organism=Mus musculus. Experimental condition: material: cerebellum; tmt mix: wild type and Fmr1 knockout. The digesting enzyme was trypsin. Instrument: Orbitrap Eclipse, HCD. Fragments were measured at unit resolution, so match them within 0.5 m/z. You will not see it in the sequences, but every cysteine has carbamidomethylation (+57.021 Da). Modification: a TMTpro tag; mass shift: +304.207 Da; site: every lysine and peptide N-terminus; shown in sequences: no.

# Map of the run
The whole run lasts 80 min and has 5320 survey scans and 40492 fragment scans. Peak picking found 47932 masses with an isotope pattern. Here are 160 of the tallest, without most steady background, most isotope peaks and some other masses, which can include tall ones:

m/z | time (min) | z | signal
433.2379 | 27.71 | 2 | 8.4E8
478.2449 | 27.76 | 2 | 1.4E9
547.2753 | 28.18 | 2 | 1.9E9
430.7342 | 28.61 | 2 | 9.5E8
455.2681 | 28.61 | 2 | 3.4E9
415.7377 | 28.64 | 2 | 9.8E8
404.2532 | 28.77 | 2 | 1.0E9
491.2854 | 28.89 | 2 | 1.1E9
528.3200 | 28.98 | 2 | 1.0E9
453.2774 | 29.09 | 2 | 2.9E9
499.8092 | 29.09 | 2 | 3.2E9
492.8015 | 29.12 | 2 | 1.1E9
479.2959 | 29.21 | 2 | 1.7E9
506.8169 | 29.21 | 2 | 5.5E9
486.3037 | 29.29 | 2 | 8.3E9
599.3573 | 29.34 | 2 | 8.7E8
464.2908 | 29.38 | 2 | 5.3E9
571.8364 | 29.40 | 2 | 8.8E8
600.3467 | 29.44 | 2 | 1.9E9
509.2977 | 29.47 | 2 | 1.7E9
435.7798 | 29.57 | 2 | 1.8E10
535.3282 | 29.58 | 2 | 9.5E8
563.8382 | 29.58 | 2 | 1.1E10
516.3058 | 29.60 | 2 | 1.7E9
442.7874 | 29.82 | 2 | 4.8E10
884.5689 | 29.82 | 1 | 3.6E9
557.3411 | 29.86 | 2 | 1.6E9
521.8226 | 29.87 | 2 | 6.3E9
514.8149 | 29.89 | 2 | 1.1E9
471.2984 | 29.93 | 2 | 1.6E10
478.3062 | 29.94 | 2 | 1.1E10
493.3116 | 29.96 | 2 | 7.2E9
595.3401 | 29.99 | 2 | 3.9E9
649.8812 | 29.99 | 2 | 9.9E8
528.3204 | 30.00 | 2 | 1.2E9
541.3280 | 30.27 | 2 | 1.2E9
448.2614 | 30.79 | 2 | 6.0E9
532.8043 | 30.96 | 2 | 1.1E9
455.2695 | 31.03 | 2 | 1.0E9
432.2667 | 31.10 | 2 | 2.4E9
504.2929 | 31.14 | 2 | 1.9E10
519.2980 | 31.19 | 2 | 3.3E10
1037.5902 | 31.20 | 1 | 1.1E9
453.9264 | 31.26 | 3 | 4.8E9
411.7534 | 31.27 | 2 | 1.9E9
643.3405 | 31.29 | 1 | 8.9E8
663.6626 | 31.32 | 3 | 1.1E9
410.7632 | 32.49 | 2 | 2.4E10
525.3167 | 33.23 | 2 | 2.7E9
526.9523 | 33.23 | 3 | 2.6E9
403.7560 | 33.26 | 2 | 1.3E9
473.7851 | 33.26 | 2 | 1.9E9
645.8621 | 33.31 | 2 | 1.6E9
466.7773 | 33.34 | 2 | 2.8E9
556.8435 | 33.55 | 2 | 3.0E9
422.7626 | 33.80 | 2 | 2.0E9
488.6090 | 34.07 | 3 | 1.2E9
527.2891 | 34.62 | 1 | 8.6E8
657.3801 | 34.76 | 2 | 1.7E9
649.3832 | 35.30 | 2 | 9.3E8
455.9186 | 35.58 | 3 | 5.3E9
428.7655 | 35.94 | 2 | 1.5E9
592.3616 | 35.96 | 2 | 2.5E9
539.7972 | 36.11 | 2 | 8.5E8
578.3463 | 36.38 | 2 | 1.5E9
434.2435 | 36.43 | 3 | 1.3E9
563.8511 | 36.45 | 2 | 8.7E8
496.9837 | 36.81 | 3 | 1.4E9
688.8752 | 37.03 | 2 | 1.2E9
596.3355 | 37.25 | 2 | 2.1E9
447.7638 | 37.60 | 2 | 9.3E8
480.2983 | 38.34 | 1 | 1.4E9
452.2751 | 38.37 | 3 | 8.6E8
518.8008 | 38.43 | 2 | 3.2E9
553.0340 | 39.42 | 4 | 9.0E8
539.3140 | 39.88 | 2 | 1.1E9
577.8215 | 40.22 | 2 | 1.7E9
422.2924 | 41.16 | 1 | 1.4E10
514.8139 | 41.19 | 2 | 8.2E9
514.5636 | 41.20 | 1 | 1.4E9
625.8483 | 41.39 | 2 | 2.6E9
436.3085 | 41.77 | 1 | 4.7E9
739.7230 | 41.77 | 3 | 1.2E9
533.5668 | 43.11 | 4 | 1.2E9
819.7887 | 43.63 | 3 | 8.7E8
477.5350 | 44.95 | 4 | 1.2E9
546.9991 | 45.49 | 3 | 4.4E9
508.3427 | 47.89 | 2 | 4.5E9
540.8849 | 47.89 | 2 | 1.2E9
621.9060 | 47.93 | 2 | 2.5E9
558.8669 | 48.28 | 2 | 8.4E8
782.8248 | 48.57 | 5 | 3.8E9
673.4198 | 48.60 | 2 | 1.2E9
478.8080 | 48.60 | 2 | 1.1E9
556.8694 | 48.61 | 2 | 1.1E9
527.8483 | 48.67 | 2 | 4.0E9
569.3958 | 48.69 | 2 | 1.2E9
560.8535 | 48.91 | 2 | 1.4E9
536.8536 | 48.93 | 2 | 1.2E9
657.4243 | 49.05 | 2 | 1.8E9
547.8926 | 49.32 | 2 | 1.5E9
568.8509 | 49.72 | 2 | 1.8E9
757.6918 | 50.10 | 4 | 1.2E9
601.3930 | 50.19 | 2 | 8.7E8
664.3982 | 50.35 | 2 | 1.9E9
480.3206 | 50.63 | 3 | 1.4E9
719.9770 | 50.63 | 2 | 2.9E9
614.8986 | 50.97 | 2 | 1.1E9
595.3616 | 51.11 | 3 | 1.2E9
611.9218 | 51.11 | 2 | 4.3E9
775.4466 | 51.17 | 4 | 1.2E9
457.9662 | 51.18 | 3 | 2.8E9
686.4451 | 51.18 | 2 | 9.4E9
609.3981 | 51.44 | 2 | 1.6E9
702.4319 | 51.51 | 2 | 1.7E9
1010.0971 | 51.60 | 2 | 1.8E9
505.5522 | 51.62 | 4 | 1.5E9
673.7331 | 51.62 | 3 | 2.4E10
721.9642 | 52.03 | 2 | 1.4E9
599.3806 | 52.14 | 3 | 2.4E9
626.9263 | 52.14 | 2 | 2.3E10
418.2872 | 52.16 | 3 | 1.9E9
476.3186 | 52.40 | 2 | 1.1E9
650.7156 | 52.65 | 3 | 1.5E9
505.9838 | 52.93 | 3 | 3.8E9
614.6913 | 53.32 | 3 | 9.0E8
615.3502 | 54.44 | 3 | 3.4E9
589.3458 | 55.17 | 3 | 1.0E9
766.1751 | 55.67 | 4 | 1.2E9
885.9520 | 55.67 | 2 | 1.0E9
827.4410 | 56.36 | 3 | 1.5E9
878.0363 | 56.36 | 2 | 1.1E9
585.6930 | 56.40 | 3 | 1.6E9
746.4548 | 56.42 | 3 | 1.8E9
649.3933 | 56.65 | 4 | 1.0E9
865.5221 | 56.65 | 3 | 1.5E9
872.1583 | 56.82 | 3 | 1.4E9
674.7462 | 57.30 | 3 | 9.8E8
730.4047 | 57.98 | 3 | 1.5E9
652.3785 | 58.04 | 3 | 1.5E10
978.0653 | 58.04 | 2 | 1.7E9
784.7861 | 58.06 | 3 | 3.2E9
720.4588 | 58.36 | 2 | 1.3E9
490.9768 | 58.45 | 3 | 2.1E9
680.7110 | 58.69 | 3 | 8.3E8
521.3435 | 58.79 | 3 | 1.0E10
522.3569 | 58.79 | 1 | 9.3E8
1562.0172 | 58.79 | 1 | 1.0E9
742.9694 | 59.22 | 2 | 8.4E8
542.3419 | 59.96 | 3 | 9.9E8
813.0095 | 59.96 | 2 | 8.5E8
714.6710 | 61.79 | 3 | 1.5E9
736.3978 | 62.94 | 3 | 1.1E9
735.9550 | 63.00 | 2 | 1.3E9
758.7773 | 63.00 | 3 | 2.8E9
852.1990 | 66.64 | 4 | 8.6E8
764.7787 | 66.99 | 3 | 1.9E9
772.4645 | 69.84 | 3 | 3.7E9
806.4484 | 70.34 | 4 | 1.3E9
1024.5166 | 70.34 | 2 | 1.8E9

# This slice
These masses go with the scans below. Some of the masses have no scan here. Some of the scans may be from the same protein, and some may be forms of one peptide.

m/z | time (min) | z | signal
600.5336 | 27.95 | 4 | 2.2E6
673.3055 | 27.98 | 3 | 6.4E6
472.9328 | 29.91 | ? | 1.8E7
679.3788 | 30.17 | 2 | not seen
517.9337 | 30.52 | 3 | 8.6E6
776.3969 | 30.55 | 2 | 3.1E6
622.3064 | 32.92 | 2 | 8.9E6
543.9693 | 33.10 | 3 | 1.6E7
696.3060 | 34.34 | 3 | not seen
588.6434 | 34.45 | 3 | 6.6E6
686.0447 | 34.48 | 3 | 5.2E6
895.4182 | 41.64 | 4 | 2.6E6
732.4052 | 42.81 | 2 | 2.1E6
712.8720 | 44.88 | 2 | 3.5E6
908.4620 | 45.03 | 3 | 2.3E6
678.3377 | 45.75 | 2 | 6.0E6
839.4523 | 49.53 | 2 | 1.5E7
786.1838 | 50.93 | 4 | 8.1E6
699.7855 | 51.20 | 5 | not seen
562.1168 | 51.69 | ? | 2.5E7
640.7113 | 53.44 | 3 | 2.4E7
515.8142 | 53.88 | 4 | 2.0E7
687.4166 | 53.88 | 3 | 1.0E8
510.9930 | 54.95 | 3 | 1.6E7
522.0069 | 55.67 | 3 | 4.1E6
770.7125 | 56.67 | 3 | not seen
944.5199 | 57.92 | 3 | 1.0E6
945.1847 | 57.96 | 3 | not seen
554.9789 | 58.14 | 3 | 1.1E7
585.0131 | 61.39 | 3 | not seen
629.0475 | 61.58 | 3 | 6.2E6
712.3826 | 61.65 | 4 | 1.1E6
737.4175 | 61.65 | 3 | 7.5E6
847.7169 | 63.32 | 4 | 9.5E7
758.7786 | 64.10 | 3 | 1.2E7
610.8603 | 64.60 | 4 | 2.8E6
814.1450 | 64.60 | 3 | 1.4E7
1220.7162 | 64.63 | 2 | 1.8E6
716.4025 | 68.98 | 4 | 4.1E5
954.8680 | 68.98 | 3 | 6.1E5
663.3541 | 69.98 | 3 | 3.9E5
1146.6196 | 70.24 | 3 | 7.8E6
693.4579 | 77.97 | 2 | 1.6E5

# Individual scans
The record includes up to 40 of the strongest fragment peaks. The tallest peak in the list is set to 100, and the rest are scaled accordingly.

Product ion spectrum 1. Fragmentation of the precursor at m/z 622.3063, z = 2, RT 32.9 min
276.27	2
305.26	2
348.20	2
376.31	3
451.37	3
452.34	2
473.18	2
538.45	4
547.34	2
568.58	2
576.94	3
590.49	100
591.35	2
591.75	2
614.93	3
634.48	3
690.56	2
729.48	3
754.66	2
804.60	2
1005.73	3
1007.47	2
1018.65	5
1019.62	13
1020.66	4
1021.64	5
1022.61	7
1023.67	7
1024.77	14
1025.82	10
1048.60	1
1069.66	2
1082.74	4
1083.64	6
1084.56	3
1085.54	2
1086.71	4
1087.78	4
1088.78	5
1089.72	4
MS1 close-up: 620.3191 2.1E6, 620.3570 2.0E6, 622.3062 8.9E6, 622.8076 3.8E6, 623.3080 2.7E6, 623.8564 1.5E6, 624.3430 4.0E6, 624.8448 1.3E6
Candidates: {"AM[+15.9949]SGSWER": "90%"}
Peak identities:
376.31	b1+
634.48	y5+
754.66	b5+
1069.66	b7+

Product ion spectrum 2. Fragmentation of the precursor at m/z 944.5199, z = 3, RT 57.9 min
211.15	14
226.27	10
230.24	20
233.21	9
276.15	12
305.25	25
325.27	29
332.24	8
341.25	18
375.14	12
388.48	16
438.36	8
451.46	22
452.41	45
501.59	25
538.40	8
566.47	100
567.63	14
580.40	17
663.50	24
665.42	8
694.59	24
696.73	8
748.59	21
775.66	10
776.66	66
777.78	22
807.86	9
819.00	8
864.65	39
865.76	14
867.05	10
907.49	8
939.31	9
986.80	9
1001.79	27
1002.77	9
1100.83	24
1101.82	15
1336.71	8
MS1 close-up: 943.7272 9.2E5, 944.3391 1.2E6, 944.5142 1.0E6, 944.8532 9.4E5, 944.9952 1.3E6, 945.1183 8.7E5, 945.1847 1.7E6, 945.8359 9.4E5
Candidates: {"FNPLPLNPQDFSGVHGINEK": "99%"}
Peak identities:
226.27	y1++
451.46	y1+
452.41	b1+
501.59	y6++
538.40	a2+
566.47	b2+
567.63	b2+ iso1
580.40	y2+
663.50	b3+
694.59	y3+
696.73	y10++
748.59	a4+
776.66	b4+
777.78	b4+ iso1
864.65	y5+
865.76	y5+ iso1
986.80	b6+
1001.79	y6+
1002.77	y6+ iso1
1100.83	b7+ or y7+

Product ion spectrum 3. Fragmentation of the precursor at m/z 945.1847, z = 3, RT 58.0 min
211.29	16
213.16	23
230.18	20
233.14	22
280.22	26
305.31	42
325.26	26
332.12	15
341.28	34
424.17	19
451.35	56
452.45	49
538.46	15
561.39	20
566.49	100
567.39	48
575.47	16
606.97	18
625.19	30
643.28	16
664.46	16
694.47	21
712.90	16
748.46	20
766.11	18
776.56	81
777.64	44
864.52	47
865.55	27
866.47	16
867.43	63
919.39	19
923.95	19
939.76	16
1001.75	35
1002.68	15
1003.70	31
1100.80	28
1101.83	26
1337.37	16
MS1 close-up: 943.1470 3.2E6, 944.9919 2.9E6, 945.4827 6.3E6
Candidates: {"FNPLPLNPQDFSGVHGINEK as its M+2 isotope": "85%", "FNPLPLN[+0.9840]PQDFSGVHGINEK as its M+1 isotope": "5%"}
A deamidated peptide is hard to tell from a heavier isotope of the unmodified one.
Peak identities for the first candidate:
451.35	y1+
538.46	a2+
566.49	b2+
567.39	b2+ iso1
694.47	y3+
776.56	b4+
777.64	b4+ iso1
864.52	y5+
865.55	y5+ iso1
923.95	y14++
1001.75	y6+
1002.68	y6+ iso1
1100.80	y7+ or b7+

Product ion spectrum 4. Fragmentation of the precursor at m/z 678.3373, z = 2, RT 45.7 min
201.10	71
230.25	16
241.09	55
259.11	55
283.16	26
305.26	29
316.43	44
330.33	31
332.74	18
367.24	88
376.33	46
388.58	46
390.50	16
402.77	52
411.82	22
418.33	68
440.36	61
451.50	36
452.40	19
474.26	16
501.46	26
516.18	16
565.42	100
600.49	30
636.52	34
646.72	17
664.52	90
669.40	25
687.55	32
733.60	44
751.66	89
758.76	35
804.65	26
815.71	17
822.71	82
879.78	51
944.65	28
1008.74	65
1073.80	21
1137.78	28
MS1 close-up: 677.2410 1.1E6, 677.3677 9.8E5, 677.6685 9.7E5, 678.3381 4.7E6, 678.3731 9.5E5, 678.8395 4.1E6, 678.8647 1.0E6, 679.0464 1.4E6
Candidates: {"LM[+15.9949]VSAGEEEA": "99%"}
Peak identities:
390.50	a1+
418.33	b1+
565.42	b2+
636.52	a3+
646.72	b3-H2O+
664.52	b3+
669.40	p-H2O++
733.60	b4-H2O+
751.66	b4+
804.65	b5-H2O+
822.71	b5+
879.78	b6+
1008.74	b7+
1137.78	b8+

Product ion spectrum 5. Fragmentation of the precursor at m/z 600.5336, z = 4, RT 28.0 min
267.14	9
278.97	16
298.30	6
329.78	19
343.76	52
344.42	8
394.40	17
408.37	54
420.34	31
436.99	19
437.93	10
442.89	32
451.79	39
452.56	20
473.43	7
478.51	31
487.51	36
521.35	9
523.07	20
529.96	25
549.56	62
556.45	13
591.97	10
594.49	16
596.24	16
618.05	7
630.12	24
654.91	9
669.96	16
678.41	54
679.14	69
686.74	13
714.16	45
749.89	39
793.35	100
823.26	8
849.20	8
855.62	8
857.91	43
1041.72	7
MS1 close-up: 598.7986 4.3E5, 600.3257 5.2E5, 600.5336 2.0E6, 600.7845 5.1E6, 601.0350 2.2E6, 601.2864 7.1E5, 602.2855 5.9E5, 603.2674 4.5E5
Candidates: {"DEHESAAPAEGEGGSDRQPR": "99%"}
Peak identities:
278.97	y4++
343.76	b3++
408.37	b4++ or y7++
420.34	b1+ or y12+++
436.99	y8++
451.79	b5++
487.51	b6++
521.35	a2+ or y10-NH3++
523.07	b7++ or y16-H2O+++
529.96	y10++
556.45	y4+
594.49	y11++
596.24	p-H2O++++
618.05	y18+++
630.12	y12++
678.41	y13++
714.16	y14++
793.35	y16++ or b13++

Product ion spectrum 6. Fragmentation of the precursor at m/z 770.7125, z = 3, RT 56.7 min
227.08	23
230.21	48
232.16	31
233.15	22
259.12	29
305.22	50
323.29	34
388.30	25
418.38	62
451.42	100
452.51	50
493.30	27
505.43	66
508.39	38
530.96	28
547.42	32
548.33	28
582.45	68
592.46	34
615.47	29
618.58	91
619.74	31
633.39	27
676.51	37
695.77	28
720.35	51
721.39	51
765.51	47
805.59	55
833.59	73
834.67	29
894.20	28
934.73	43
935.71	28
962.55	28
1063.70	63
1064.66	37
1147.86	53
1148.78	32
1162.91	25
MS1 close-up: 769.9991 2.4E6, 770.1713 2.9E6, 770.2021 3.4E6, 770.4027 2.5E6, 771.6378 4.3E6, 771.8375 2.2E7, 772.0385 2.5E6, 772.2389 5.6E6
Candidates: {"IEEEEEVGQELSQSWGR as its M+1 isotope": "99%"}
Peak identities:
232.16	y2+
418.38	y3+
505.43	y4+
547.42	b2+
615.47	y5-H2O+ or y11-NH3++
633.39	y5+
676.51	b3+
720.35	y6+
805.59	b4+
833.59	y7+
834.67	y7+ iso1
894.20	b13-H2O++
934.73	b5+
935.71	b5+ iso1
962.55	y8+
1063.70	b6+
1064.66	b6+ iso1
1147.86	y10+
1148.78	y10+ iso1
1162.91	b7+

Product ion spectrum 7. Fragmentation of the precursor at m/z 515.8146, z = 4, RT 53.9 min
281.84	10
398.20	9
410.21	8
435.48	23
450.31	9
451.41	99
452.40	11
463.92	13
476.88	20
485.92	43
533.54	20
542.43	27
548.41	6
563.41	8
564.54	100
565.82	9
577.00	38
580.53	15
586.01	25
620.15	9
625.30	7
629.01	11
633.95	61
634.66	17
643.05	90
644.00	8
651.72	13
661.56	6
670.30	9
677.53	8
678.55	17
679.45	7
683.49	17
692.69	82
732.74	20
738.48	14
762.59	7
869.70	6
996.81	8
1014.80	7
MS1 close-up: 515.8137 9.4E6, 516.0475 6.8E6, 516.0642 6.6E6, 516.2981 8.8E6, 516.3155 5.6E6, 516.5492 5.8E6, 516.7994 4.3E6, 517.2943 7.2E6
Candidates: {"NELAHTLSNVILK": "99%"}
Peak identities:
435.48	b5++
451.41	y1+
452.40	y1+ iso1
476.88	b6-H2O++
485.92	b6++
533.54	b7-H2O++
542.43	b7++
548.41	b2+
564.54	y2+
577.00	b8-H2O++
586.01	b8++
633.95	b9-H2O++
643.05	b9++
661.56	b3+
677.53	y3+
683.49	b10-H2O++
692.69	b10++
732.74	b4+
869.70	b5+

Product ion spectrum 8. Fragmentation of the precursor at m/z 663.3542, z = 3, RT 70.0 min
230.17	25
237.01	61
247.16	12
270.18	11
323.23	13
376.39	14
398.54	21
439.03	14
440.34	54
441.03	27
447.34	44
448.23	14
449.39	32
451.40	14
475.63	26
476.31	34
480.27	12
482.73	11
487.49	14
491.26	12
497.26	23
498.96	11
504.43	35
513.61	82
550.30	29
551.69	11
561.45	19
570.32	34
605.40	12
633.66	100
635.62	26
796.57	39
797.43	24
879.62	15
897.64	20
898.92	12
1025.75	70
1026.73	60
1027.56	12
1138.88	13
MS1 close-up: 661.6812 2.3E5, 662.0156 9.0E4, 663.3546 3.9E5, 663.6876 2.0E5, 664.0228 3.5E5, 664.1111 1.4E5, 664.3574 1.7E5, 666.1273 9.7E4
Candidates: {"AAWYTAGIVGGLSTVAM[+15.9949]": "99%"}
Peak identities:
237.01	y2+
376.39	b1+
447.34	b2+
448.23	b2+ iso1
449.39	b5++
513.61	b7++
605.40	a3+
633.66	b3+
796.57	b4+
797.43	b4+ iso1
879.62	b5-H2O+
897.64	b5+
1025.75	b7+
1138.88	b8+

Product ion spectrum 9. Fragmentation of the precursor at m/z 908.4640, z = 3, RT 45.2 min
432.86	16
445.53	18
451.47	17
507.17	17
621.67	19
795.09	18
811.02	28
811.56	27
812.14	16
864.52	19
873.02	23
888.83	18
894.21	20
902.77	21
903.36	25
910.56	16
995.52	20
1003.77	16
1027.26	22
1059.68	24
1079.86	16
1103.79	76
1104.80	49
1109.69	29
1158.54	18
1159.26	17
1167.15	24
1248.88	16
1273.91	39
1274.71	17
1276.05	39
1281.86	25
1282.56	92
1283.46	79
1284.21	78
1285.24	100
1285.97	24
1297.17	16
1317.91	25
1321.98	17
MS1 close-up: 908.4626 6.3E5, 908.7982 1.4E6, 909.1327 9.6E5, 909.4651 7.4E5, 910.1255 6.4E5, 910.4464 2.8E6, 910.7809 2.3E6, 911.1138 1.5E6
Candidates: {"SDVEELASRDVDTTTAGINAQAR": "90%"}
Peak identities:
445.53	y4+
451.47	y9++
795.09	y15++
811.02	b12++
864.52	b5+
902.77	p-H2O+++
1059.68	y20++
1103.79	y11+
1104.80	y11+ iso1
1273.91	b9-H2O+
1317.91	y13+

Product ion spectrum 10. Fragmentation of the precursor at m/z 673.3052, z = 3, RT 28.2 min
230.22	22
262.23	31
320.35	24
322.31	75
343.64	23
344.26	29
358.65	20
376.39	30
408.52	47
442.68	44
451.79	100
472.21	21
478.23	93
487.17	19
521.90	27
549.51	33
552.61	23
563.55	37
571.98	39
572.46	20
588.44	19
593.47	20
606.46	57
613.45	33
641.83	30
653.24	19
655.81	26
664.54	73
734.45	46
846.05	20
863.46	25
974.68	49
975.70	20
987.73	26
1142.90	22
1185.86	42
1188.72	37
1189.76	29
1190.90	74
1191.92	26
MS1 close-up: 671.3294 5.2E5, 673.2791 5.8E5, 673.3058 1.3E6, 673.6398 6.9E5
Candidates: {"DEHESAAPAEGEGGSDR": "40%"}
Peak identities:
343.64	b3++
408.52	b4++
451.79	b5++
487.17	b6++
593.47	y13-H2O++

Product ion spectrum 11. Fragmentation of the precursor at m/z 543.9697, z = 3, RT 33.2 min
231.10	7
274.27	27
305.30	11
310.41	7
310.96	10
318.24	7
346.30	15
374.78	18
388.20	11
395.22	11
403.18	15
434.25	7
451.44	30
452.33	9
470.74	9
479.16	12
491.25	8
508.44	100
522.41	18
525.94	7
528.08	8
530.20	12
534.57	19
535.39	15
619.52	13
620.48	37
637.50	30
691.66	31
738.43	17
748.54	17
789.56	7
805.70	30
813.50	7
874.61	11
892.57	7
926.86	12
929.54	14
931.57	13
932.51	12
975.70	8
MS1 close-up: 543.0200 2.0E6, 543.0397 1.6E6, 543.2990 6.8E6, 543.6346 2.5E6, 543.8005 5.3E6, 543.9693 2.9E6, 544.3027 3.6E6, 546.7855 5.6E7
Candidates: {"SVEAGGSTEGK": "99%"}
Peak identities:
346.30	b4++
374.78	b5++
403.18	b6++
451.44	y1+
452.33	y1+ iso1
470.74	y7++
508.44	y2+
619.52	y3-H2O+
620.48	b3+
637.50	y3+
691.66	b4+
738.43	y4+
748.54	b5+
874.61	b7-H2O+
892.57	b7+
975.70	b8-H2O+

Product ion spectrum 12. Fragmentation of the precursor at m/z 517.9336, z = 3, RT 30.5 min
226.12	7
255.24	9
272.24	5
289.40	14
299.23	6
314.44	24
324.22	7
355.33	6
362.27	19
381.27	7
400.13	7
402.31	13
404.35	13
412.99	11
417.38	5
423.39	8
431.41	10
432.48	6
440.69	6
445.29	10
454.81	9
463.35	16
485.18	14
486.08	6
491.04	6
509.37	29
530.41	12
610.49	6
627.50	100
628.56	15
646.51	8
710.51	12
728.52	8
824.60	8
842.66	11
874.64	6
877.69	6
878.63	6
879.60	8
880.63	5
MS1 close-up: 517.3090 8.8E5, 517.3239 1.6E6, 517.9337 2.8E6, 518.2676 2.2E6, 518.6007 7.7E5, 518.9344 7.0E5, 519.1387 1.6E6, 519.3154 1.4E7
Candidates: {"GM[+15.9949]SNNTPQLNR": "99%"}
Peak identities:
255.24	b2++
272.24	y2-NH3+
289.40	y2+
314.44	y5++
362.27	b1+
402.31	y3+
412.99	b5++ or y7-H2O++
463.35	b6++
509.37	b2+
530.41	y4+
610.49	y5-NH3+
627.50	y5+
628.56	y5+ iso1
710.51	b4+
728.52	y6+
824.60	b5+ or y7-H2O+
842.66	y7+

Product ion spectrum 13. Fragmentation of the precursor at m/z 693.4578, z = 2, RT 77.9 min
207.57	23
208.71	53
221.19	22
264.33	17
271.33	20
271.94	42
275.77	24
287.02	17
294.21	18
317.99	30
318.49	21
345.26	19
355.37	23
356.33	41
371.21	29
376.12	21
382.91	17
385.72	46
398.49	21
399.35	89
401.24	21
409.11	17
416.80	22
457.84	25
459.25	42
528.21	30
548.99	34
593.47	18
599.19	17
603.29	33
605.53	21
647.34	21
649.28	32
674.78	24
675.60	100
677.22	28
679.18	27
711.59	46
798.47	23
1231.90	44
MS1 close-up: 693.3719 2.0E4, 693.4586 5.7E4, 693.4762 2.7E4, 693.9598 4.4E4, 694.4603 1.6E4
Candidates: unidentified

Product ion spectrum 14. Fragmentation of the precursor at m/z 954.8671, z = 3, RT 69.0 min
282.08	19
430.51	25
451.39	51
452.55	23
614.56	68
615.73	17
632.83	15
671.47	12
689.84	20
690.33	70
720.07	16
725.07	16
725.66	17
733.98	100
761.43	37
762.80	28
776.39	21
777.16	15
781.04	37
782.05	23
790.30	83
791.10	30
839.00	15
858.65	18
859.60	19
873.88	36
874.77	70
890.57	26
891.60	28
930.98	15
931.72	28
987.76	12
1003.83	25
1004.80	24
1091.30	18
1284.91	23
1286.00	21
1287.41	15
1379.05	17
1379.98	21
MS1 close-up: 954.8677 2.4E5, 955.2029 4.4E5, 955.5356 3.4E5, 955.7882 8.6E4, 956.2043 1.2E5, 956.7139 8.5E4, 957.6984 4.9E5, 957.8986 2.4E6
Candidates: {"LRIGDQEFDSLPALLEFYK": "99%"}
Peak identities:
430.51	b5++
451.39	y1+
614.56	y2+
615.73	y2+ iso1
632.83	b8++
690.33	b9++
761.43	y3+
781.04	b11-H2O++
790.30	b11++
859.60	b5+
873.88	b13++ or y12++
890.57	y4+
930.98	b14++
987.76	b6+
1003.83	y5+
1284.91	y8+
1286.00	y8+ iso1
1379.05	b9+

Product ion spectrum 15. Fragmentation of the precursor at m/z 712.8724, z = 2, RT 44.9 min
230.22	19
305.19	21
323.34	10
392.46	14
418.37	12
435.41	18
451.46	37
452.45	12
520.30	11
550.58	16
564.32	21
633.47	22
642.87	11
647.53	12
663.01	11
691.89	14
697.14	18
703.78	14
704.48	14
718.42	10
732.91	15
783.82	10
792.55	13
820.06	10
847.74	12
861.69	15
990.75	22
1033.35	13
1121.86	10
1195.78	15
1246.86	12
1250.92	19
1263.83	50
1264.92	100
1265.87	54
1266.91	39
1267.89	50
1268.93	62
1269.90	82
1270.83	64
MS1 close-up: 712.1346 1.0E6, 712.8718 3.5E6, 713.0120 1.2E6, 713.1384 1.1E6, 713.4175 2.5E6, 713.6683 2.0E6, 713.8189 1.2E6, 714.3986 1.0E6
Candidates: {"SQLVEEMER": "99%"}
Peak identities:
392.46	b1+
418.37	y3-NH3+
435.41	y3+
520.30	b2+
564.32	y4+
633.47	b3+
792.55	y6+
861.69	b5+
990.75	b6+
1121.86	b7+
1250.92	b8+

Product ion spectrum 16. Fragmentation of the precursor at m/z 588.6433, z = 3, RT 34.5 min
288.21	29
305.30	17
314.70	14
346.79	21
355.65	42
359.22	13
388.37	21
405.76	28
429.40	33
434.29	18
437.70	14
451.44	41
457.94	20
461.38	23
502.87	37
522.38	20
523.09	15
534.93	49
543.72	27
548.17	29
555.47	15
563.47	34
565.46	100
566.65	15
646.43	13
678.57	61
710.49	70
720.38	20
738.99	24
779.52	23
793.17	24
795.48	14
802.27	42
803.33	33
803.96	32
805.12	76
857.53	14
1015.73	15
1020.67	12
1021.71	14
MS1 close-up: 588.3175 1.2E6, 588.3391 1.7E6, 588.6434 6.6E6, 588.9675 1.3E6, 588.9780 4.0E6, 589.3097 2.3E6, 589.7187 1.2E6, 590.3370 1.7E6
Candidates: {"EEM[+15.9949]M[+15.9949]QTLNK": "99%"}
Peak identities:
429.40	b4++
434.29	b1+
451.44	y1+
534.93	b6-H2O++
543.72	b6++
563.47	b2+
565.46	y2+
566.65	y2+ iso1
678.57	y3+
710.49	b3+
779.52	y4+
857.53	b4+

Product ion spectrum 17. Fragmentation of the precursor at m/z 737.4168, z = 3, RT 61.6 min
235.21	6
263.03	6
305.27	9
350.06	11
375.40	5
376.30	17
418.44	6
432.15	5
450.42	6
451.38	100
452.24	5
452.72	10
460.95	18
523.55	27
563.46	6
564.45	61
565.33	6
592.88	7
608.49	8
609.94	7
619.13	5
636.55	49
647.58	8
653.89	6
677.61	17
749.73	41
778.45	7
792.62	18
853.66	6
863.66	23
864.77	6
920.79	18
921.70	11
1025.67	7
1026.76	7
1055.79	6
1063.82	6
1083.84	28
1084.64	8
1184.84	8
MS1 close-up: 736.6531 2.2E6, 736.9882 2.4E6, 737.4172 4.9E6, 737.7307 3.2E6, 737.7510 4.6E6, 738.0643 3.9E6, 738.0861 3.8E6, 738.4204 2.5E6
Candidates: {"AFLINGYTSM[+15.9949]DLLK": "99%"}
Peak identities:
376.30	b1+
451.38	y1+
452.24	y1+ iso1
460.95	b6++
523.55	b2+
564.45	y2+ or y7++
592.88	b8++
608.49	a3+
636.55	b3+ or b9++
677.61	y3+
749.73	b4+
792.62	y4+
863.66	b5+
864.77	b5+ iso1
920.79	b6+
921.70	b6+ iso1
1026.76	y6+
1083.84	b7+
1084.64	b7+ iso1
1184.84	b8+

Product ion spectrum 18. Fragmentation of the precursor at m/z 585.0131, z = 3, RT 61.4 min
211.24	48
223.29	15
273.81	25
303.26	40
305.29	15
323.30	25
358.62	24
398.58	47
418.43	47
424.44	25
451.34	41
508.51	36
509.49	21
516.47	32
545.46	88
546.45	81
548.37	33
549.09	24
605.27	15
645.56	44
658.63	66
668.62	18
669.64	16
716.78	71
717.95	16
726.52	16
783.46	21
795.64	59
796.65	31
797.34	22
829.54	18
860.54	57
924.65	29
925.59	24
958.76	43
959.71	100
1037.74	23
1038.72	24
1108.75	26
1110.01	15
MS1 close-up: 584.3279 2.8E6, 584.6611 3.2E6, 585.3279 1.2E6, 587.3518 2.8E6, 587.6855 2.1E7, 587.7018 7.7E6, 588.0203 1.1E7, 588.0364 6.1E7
Candidates: {"LQVALEHILEQR": "99%"}
Peak identities:
303.26	y2+
398.58	y6++
418.43	b1+
545.46	y4+
548.37	b7++
605.27	b8++
645.56	b3+
658.63	y5+
668.62	y11++
795.64	y6+
796.65	y6+ iso1
924.65	y7+
958.76	b6+
1037.74	y8+
1108.75	y9+

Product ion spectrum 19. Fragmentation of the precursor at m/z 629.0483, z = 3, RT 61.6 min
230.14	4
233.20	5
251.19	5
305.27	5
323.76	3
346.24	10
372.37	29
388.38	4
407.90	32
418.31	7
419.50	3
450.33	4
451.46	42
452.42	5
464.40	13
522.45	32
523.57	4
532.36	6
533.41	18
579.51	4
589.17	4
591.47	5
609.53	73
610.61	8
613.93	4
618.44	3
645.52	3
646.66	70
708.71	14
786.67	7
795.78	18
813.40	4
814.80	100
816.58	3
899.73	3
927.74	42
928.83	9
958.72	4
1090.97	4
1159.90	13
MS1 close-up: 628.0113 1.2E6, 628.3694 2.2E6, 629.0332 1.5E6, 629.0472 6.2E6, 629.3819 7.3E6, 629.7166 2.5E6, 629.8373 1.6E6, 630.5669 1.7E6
Candidates: {"LDLPALYSVSAK": "99%"}
Peak identities:
305.27	y3++
372.37	b4++
407.90	b5++
418.31	b1+
451.46	y1+
452.42	y1+ iso1
464.40	b6++
522.45	y2+
523.57	y2+ iso1
533.41	b2+
591.47	y3-H2O+
609.53	y3+
610.61	y3+ iso1
618.44	a3+
646.66	b3+
708.71	y4+
786.67	a5+
795.78	y5+
814.80	b5+
927.74	b6+
928.83	b6+ iso1
958.72	y6+
1090.97	b7+
1159.90	b8-H2O+

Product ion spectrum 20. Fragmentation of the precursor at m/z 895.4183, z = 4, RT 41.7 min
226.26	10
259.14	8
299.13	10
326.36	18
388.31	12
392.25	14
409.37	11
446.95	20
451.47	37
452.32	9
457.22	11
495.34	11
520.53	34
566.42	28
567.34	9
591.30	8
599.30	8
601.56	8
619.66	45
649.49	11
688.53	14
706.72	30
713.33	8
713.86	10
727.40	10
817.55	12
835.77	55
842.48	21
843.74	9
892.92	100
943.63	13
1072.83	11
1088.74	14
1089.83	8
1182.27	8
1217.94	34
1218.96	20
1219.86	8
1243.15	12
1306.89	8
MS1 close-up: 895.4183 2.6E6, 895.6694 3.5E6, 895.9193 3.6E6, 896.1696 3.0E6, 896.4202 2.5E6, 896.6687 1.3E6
Candidates: {"SQVSEGPVEPSNWNQNSQSM[+15.9949]ETEM[+15.9949]DK": "99%"}
Peak identities:
392.25	b1+
446.95	b6++
451.47	y1+
452.32	y1+ iso1
520.53	b2+
566.42	y2+
567.34	y2+ iso1
601.56	b3-H2O+
619.66	b3+
688.53	b4-H2O+
706.72	b4+
713.86	y3+
817.55	b5-H2O+
835.77	b5+
842.48	y4+
892.92	b6+
943.63	y5+
1072.83	y6+
1088.74	b8+
1217.94	b9+
1218.96	b9+ iso1
1306.89	y8+

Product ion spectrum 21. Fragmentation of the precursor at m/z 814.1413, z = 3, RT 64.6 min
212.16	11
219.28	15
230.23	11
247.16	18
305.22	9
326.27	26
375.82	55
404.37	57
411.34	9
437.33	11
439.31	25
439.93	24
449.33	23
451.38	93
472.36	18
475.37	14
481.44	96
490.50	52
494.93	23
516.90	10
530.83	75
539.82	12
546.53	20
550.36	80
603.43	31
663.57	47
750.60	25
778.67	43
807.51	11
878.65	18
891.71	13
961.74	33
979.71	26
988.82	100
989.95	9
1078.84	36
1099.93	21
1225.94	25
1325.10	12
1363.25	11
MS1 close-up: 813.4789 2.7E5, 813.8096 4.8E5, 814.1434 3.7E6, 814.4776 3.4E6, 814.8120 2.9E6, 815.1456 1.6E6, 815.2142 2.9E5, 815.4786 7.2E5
Candidates: {"GLAGM[+15.9949]GATVFVQPLDLVK": "99%"}
Peak identities:
404.37	b6++
439.93	b7++
451.38	y1+
475.37	b2+
490.50	b8++
494.93	y6++
530.83	b9-H2O++
539.82	b9++
546.53	b3+
550.36	y2+
603.43	b4+
663.57	y3+
750.60	b5+
778.67	y4+
807.51	b6+
878.65	b7+
891.71	y5+
961.74	b8-H2O+
979.71	b8+
988.82	y6+
989.95	y6+ iso1
1078.84	b9+
1099.93	y7-NH3+
1225.94	b10+
1325.10	b11+

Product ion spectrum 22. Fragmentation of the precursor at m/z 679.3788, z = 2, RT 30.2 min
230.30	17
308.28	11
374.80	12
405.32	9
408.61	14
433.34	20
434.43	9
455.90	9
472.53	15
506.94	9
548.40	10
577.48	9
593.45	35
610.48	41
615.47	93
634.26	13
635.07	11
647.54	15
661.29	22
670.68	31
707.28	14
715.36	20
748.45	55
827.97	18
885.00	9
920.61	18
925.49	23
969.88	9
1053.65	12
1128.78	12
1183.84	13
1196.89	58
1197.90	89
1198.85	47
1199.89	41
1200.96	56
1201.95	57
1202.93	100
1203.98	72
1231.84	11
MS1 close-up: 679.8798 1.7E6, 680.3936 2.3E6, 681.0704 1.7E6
Candidates: {"QSNNPPLQR": "98%"}
Peak identities:
405.32	a1+
433.34	b1+
610.48	y5+
634.26	b3+
670.68	p-H2O++
748.45	b4+
925.49	y8+
1183.84	b8+

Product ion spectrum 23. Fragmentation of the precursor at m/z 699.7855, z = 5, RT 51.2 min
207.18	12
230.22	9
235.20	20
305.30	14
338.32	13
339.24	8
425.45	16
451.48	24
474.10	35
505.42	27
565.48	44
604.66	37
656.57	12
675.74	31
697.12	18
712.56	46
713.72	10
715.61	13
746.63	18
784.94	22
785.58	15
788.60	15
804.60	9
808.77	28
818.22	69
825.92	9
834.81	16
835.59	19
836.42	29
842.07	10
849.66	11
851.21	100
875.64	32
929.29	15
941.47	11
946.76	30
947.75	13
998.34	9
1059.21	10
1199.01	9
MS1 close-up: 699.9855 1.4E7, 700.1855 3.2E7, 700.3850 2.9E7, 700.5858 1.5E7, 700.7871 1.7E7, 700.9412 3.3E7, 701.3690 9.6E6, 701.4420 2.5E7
Candidates: no peptide assigned

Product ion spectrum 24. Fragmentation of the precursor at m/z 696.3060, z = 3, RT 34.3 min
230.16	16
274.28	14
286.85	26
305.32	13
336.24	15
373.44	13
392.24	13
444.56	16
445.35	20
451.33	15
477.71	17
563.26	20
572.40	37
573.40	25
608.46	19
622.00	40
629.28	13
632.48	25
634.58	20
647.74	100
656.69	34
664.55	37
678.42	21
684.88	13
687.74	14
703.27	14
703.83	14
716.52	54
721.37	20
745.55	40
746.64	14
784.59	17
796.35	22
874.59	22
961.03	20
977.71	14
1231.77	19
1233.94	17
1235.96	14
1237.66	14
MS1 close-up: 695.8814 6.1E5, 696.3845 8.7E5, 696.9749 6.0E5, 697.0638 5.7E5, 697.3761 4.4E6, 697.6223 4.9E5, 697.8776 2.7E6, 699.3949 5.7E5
Candidates: {"EEASDDDM[+15.9949]EGDEAVVR": "99%"}
Peak identities:
274.28	y2+
373.44	y3+
444.56	y4+
563.26	b2+
634.58	b3+
721.37	b4+
745.55	y7+
746.64	y7+ iso1
874.59	y8+

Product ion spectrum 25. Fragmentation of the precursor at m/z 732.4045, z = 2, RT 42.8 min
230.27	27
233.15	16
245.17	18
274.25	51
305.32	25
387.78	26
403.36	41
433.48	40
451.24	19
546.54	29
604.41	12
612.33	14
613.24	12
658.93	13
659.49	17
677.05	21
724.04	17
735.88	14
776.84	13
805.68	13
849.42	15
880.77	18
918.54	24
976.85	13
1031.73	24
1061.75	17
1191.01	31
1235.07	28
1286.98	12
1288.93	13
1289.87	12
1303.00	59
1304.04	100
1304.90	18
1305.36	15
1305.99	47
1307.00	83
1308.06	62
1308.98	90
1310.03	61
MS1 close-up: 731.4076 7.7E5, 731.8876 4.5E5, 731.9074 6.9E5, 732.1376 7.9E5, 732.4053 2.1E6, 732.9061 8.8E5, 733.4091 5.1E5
Candidates: {"QLIESADEVR": "99%"}
Peak identities:
274.25	y2+
403.36	y3+
433.48	b1+
546.54	b2+
659.49	b3+
805.68	y7+
918.54	y8+
1031.73	y9+
1061.75	b7+
1191.01	b8+

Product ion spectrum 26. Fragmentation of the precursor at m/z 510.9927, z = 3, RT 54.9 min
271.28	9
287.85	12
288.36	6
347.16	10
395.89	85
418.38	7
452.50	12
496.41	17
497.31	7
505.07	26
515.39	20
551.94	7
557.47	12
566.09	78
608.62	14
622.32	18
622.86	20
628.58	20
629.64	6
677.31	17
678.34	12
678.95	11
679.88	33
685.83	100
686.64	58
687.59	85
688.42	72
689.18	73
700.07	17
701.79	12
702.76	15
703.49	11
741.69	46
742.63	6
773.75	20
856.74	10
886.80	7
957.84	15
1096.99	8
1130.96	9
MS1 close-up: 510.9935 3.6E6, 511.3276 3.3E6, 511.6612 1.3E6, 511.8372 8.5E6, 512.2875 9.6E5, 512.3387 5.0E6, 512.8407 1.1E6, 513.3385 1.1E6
Candidates: {"LRTDLLNIIR": "99%"}
Peak identities:
271.28	y2-NH3+
287.85	b2++
288.36	y2+
395.89	b4++
418.38	b1+
452.50	b5++
515.39	y4+
566.09	b7++
622.86	b8++
628.58	y5+
629.64	y5+ iso1
678.95	b9++
741.69	y6+
742.63	y6+ iso1
856.74	y7+
886.80	b5-NH3+
957.84	y8+
1130.96	b7+

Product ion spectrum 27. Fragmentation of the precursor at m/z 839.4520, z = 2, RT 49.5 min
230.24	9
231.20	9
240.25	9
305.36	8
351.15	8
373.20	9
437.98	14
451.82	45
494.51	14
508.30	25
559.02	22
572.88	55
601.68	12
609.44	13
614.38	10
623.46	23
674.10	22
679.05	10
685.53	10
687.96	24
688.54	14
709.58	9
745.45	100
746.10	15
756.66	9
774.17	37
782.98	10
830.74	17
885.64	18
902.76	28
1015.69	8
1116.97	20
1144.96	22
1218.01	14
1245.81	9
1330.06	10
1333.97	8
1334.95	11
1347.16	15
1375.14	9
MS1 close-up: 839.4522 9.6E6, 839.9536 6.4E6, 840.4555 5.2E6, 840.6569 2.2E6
Candidates: {"RQLAELETEDGL": "99%"}
Peak identities:
572.88	b7++
685.53	b3-NH3+
745.45	b10++
756.66	b4-NH3+
774.17	b11++
830.74	p-H2O++
885.64	b5-NH3+
902.76	b5+
1015.69	b6+
1144.96	b7+
1218.01	y11+ or a8+
1245.81	b8+
1375.14	b9+

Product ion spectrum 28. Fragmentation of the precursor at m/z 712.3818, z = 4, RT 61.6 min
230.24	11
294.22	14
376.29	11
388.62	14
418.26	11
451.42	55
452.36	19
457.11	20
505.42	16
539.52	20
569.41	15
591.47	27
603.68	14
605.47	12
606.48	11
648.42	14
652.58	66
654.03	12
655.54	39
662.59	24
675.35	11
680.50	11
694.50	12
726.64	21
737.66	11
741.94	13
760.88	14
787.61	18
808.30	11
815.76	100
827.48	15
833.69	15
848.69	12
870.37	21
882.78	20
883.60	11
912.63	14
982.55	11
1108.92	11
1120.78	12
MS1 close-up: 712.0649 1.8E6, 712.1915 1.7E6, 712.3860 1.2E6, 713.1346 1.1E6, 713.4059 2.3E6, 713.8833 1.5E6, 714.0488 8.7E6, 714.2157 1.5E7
Candidates: {"FSLYPPVPGQESSLQWAGM[+15.9949]K": "99%"}
Peak identities:
451.42	y1+
457.11	y5++ or b5++
539.52	b2+
603.68	b8++
652.58	b3+
655.54	y3+
726.64	y4+
760.88	b11++
787.61	a4+
815.76	b4+
870.37	y13++
912.63	y5+ or b5+
1108.92	b7+

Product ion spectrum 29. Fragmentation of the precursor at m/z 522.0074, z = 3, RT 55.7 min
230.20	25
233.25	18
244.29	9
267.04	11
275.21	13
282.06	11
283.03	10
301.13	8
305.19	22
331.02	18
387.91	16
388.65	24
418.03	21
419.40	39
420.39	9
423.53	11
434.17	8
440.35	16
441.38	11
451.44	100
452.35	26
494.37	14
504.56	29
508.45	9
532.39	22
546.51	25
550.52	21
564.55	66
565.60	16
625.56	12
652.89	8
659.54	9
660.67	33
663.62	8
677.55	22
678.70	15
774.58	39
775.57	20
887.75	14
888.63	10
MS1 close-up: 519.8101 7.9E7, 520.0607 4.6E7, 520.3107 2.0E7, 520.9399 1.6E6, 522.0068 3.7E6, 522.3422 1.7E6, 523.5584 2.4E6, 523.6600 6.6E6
Candidates: {"NIQNLLLK": "99%"}
Peak identities:
387.91	b4++
419.40	b1+
420.39	b1+ iso1
451.44	y1+
452.35	y1+ iso1
504.56	a2+
532.39	b2+
546.51	y2-H2O+
564.55	y2+
565.60	y2+ iso1
660.67	b3+
677.55	y3+
774.58	b4+
775.57	b4+ iso1
887.75	b5+ or y5-NH3+

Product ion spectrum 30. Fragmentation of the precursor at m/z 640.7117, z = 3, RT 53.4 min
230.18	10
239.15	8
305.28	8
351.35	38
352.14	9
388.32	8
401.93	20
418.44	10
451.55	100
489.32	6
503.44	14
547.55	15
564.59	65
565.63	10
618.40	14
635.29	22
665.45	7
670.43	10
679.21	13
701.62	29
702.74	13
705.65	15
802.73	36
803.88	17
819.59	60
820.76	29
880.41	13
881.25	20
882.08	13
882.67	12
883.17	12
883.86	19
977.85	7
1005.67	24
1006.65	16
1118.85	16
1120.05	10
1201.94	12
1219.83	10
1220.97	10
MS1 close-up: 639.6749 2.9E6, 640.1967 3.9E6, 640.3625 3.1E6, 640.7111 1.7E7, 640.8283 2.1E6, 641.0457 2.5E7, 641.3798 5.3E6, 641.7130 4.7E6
Candidates: {"LEASNWLTHIK": "99%"}
Peak identities:
351.35	y3++
418.44	b1+
451.55	y1+
503.44	b6++
547.55	b2+
564.59	y2+
565.63	y2+ iso1
679.21	b9++
701.62	y3+
702.74	y3+ iso1
705.65	b4+
802.73	y4+
803.88	y4+ iso1
819.59	b5+
820.76	b5+ iso1
1005.67	b6+
1006.65	b6+ iso1
1118.85	b7+
1120.05	b7+ iso1
1219.83	b8+

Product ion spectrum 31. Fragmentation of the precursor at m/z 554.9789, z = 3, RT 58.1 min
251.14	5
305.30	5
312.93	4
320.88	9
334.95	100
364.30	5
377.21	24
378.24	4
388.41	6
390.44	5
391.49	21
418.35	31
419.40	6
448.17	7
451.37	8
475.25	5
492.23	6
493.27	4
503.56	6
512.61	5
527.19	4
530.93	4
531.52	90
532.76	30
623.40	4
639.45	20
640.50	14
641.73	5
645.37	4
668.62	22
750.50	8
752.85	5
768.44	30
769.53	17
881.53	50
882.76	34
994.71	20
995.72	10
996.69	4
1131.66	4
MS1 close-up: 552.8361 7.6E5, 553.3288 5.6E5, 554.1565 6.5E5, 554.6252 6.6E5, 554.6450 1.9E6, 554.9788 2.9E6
Candidates: {"LLHILEFDSDR as its M+1 isotope": "90%", "MMTNLVM[+15.9949]AK": "5%"}
More than one sequence is compatible with the scan.
Peak identities for the first candidate:
334.95	b3++
377.21	y3+
378.24	y3+ iso1
390.44	a1+
391.49	b4++
418.35	b1+
419.40	b1+ iso1
448.17	b5++
475.25	y4-NH3+
492.23	y4+
512.61	b6++
531.52	b2+
639.45	y5+
668.62	b3+
750.50	y6-H2O+
768.44	y6+
769.53	y6+ iso1
881.53	y7+
994.71	y8+
995.72	y8+ iso1
1131.66	y9+

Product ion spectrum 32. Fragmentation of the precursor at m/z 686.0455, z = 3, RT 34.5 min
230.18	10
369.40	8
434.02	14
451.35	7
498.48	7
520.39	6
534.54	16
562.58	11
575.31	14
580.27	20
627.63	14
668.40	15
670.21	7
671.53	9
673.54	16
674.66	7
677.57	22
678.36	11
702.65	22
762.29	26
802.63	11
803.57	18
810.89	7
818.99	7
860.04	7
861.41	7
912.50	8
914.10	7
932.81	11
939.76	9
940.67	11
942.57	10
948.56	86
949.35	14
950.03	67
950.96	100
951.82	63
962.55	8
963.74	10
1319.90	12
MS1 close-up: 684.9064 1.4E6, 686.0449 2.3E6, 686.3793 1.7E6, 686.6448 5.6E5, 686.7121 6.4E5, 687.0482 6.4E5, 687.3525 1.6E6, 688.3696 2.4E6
Candidates: {"KEEEETPAPVYR": "99%"}
Peak identities:
369.40	b1++
434.02	b2++
498.48	b3++
534.54	y4+
627.63	b5++
702.65	y6+
762.29	b8++
803.57	y7+
810.89	b9++
860.04	b10++
932.81	y8+ or b11-H2O++
1319.90	y11+

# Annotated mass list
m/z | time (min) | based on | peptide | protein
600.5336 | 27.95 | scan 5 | DEHESAAPAEGEGGSDRQPR | Terf2
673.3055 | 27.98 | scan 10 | DEHESAAPAEGEGGSDR (only a guess) | Terf2, if the peptide is right
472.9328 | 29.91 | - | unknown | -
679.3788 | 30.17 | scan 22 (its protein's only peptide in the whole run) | QSNNPPLQR | Cpsf4 (rests on one peptide)
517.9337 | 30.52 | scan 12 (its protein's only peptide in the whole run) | GM[+15.9949]SNNTPQLNR | Cnot2 (rests on one peptide)
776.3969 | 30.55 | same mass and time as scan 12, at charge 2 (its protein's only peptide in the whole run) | GM[+15.9949]SNNTPQLNR | Cnot2 (rests on one peptide)
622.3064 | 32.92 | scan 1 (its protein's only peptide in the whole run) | AM[+15.9949]SGSWER | Retreg3 (rests on one peptide)
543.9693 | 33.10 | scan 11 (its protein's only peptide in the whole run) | SVEAGGSTEGK | Slc23a2 (rests on one peptide)
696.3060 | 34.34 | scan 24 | EEASDDDM[+15.9949]EGDEAVVR | Snrnp200
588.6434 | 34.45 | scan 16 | EEM[+15.9949]M[+15.9949]QTLNK | Daam1
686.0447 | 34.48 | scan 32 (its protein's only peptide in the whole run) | KEEEETPAPVYR | Herc2 (rests on one peptide)
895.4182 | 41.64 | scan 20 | SQVSEGPVEPSNWNQNSQSM[+15.9949]ETEM[+15.9949]DK | Ylpm1
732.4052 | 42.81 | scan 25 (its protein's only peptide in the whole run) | QLIESADEVR | Taf1 (rests on one peptide)
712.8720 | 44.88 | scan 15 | SQLVEEMER | Atad2b
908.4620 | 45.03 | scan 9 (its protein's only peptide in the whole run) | SDVEELASRDVDTTTAGINAQAR | Radil (rests on one peptide)
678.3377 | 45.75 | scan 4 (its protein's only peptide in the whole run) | LM[+15.9949]VSAGEEEA | Smpd3 (rests on one peptide)
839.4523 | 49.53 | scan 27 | RQLAELETEDGL | Mtmr9
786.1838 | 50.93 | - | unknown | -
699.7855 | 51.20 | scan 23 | unknown | -
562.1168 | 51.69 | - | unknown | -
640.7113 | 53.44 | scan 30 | LEASNWLTHIK | Mtmr9
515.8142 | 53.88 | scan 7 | NELAHTLSNVILK | Sphkap
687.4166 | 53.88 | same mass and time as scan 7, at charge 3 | NELAHTLSNVILK | Sphkap
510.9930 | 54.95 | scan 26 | LRTDLLNIIR | Terf2
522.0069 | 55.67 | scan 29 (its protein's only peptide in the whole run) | NIQNLLLK | Ccdc168 (rests on one peptide)
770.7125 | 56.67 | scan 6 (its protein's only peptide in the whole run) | IEEEEEVGQELSQSWGR as its M+1 isotope | Prag1 (rests on one peptide)
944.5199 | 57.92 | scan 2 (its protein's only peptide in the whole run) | FNPLPLNPQDFSGVHGINEK | Pm20d1 (rests on one peptide)
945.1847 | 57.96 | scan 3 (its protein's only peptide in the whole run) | FNPLPLNPQDFSGVHGINEK as its M+2 isotope | Pm20d1 (rests on one peptide)
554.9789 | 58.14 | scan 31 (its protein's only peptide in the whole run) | LLHILEFDSDR as its M+1 isotope | Atp11b (rests on one peptide)
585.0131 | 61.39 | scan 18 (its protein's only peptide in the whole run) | LQVALEHILEQR | Dennd2a (rests on one peptide)
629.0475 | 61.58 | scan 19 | LDLPALYSVSAK | Atad2b
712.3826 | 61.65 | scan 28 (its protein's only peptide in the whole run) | FSLYPPVPGQESSLQWAGM[+15.9949]K | Mrps11 (rests on one peptide)
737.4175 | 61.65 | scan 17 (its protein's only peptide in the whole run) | AFLINGYTSM[+15.9949]DLLK | Anks1b (rests on one peptide)
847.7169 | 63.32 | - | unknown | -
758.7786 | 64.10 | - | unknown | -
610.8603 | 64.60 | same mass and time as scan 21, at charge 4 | GLAGM[+15.9949]GATVFVQPLDLVK | Slc25a11
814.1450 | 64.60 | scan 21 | GLAGM[+15.9949]GATVFVQPLDLVK | Slc25a11
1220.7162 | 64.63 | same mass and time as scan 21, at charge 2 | GLAGM[+15.9949]GATVFVQPLDLVK | Slc25a11
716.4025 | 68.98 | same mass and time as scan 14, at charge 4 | LRIGDQEFDSLPALLEFYK | Crk
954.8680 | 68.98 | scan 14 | LRIGDQEFDSLPALLEFYK | Crk
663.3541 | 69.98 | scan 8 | AAWYTAGIVGGLSTVAM[+15.9949] | Ghitm
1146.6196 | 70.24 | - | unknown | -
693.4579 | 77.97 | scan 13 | unknown | -

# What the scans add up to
- Scans 5 and 26: 2 peptides of Telomeric repeat-binding factor 2 (Terf2, O35144). These scans cover residues 236-245 and 378-397 of its 541 residues. Scan 10 may belong here too.
- Scans 15 and 19: 2 peptides of ATPase family, AAA domain containing 2B (Atad2b, E9Q166). These scans cover residues 801-812 and 1443-1451 of its 1460 residues.
- Scans 27 and 30: 2 peptides of Myotubularin-related protein 9 (Mtmr9, Q9Z2D0). These scans cover residues 299-309 and 534-545 of its 545 residues.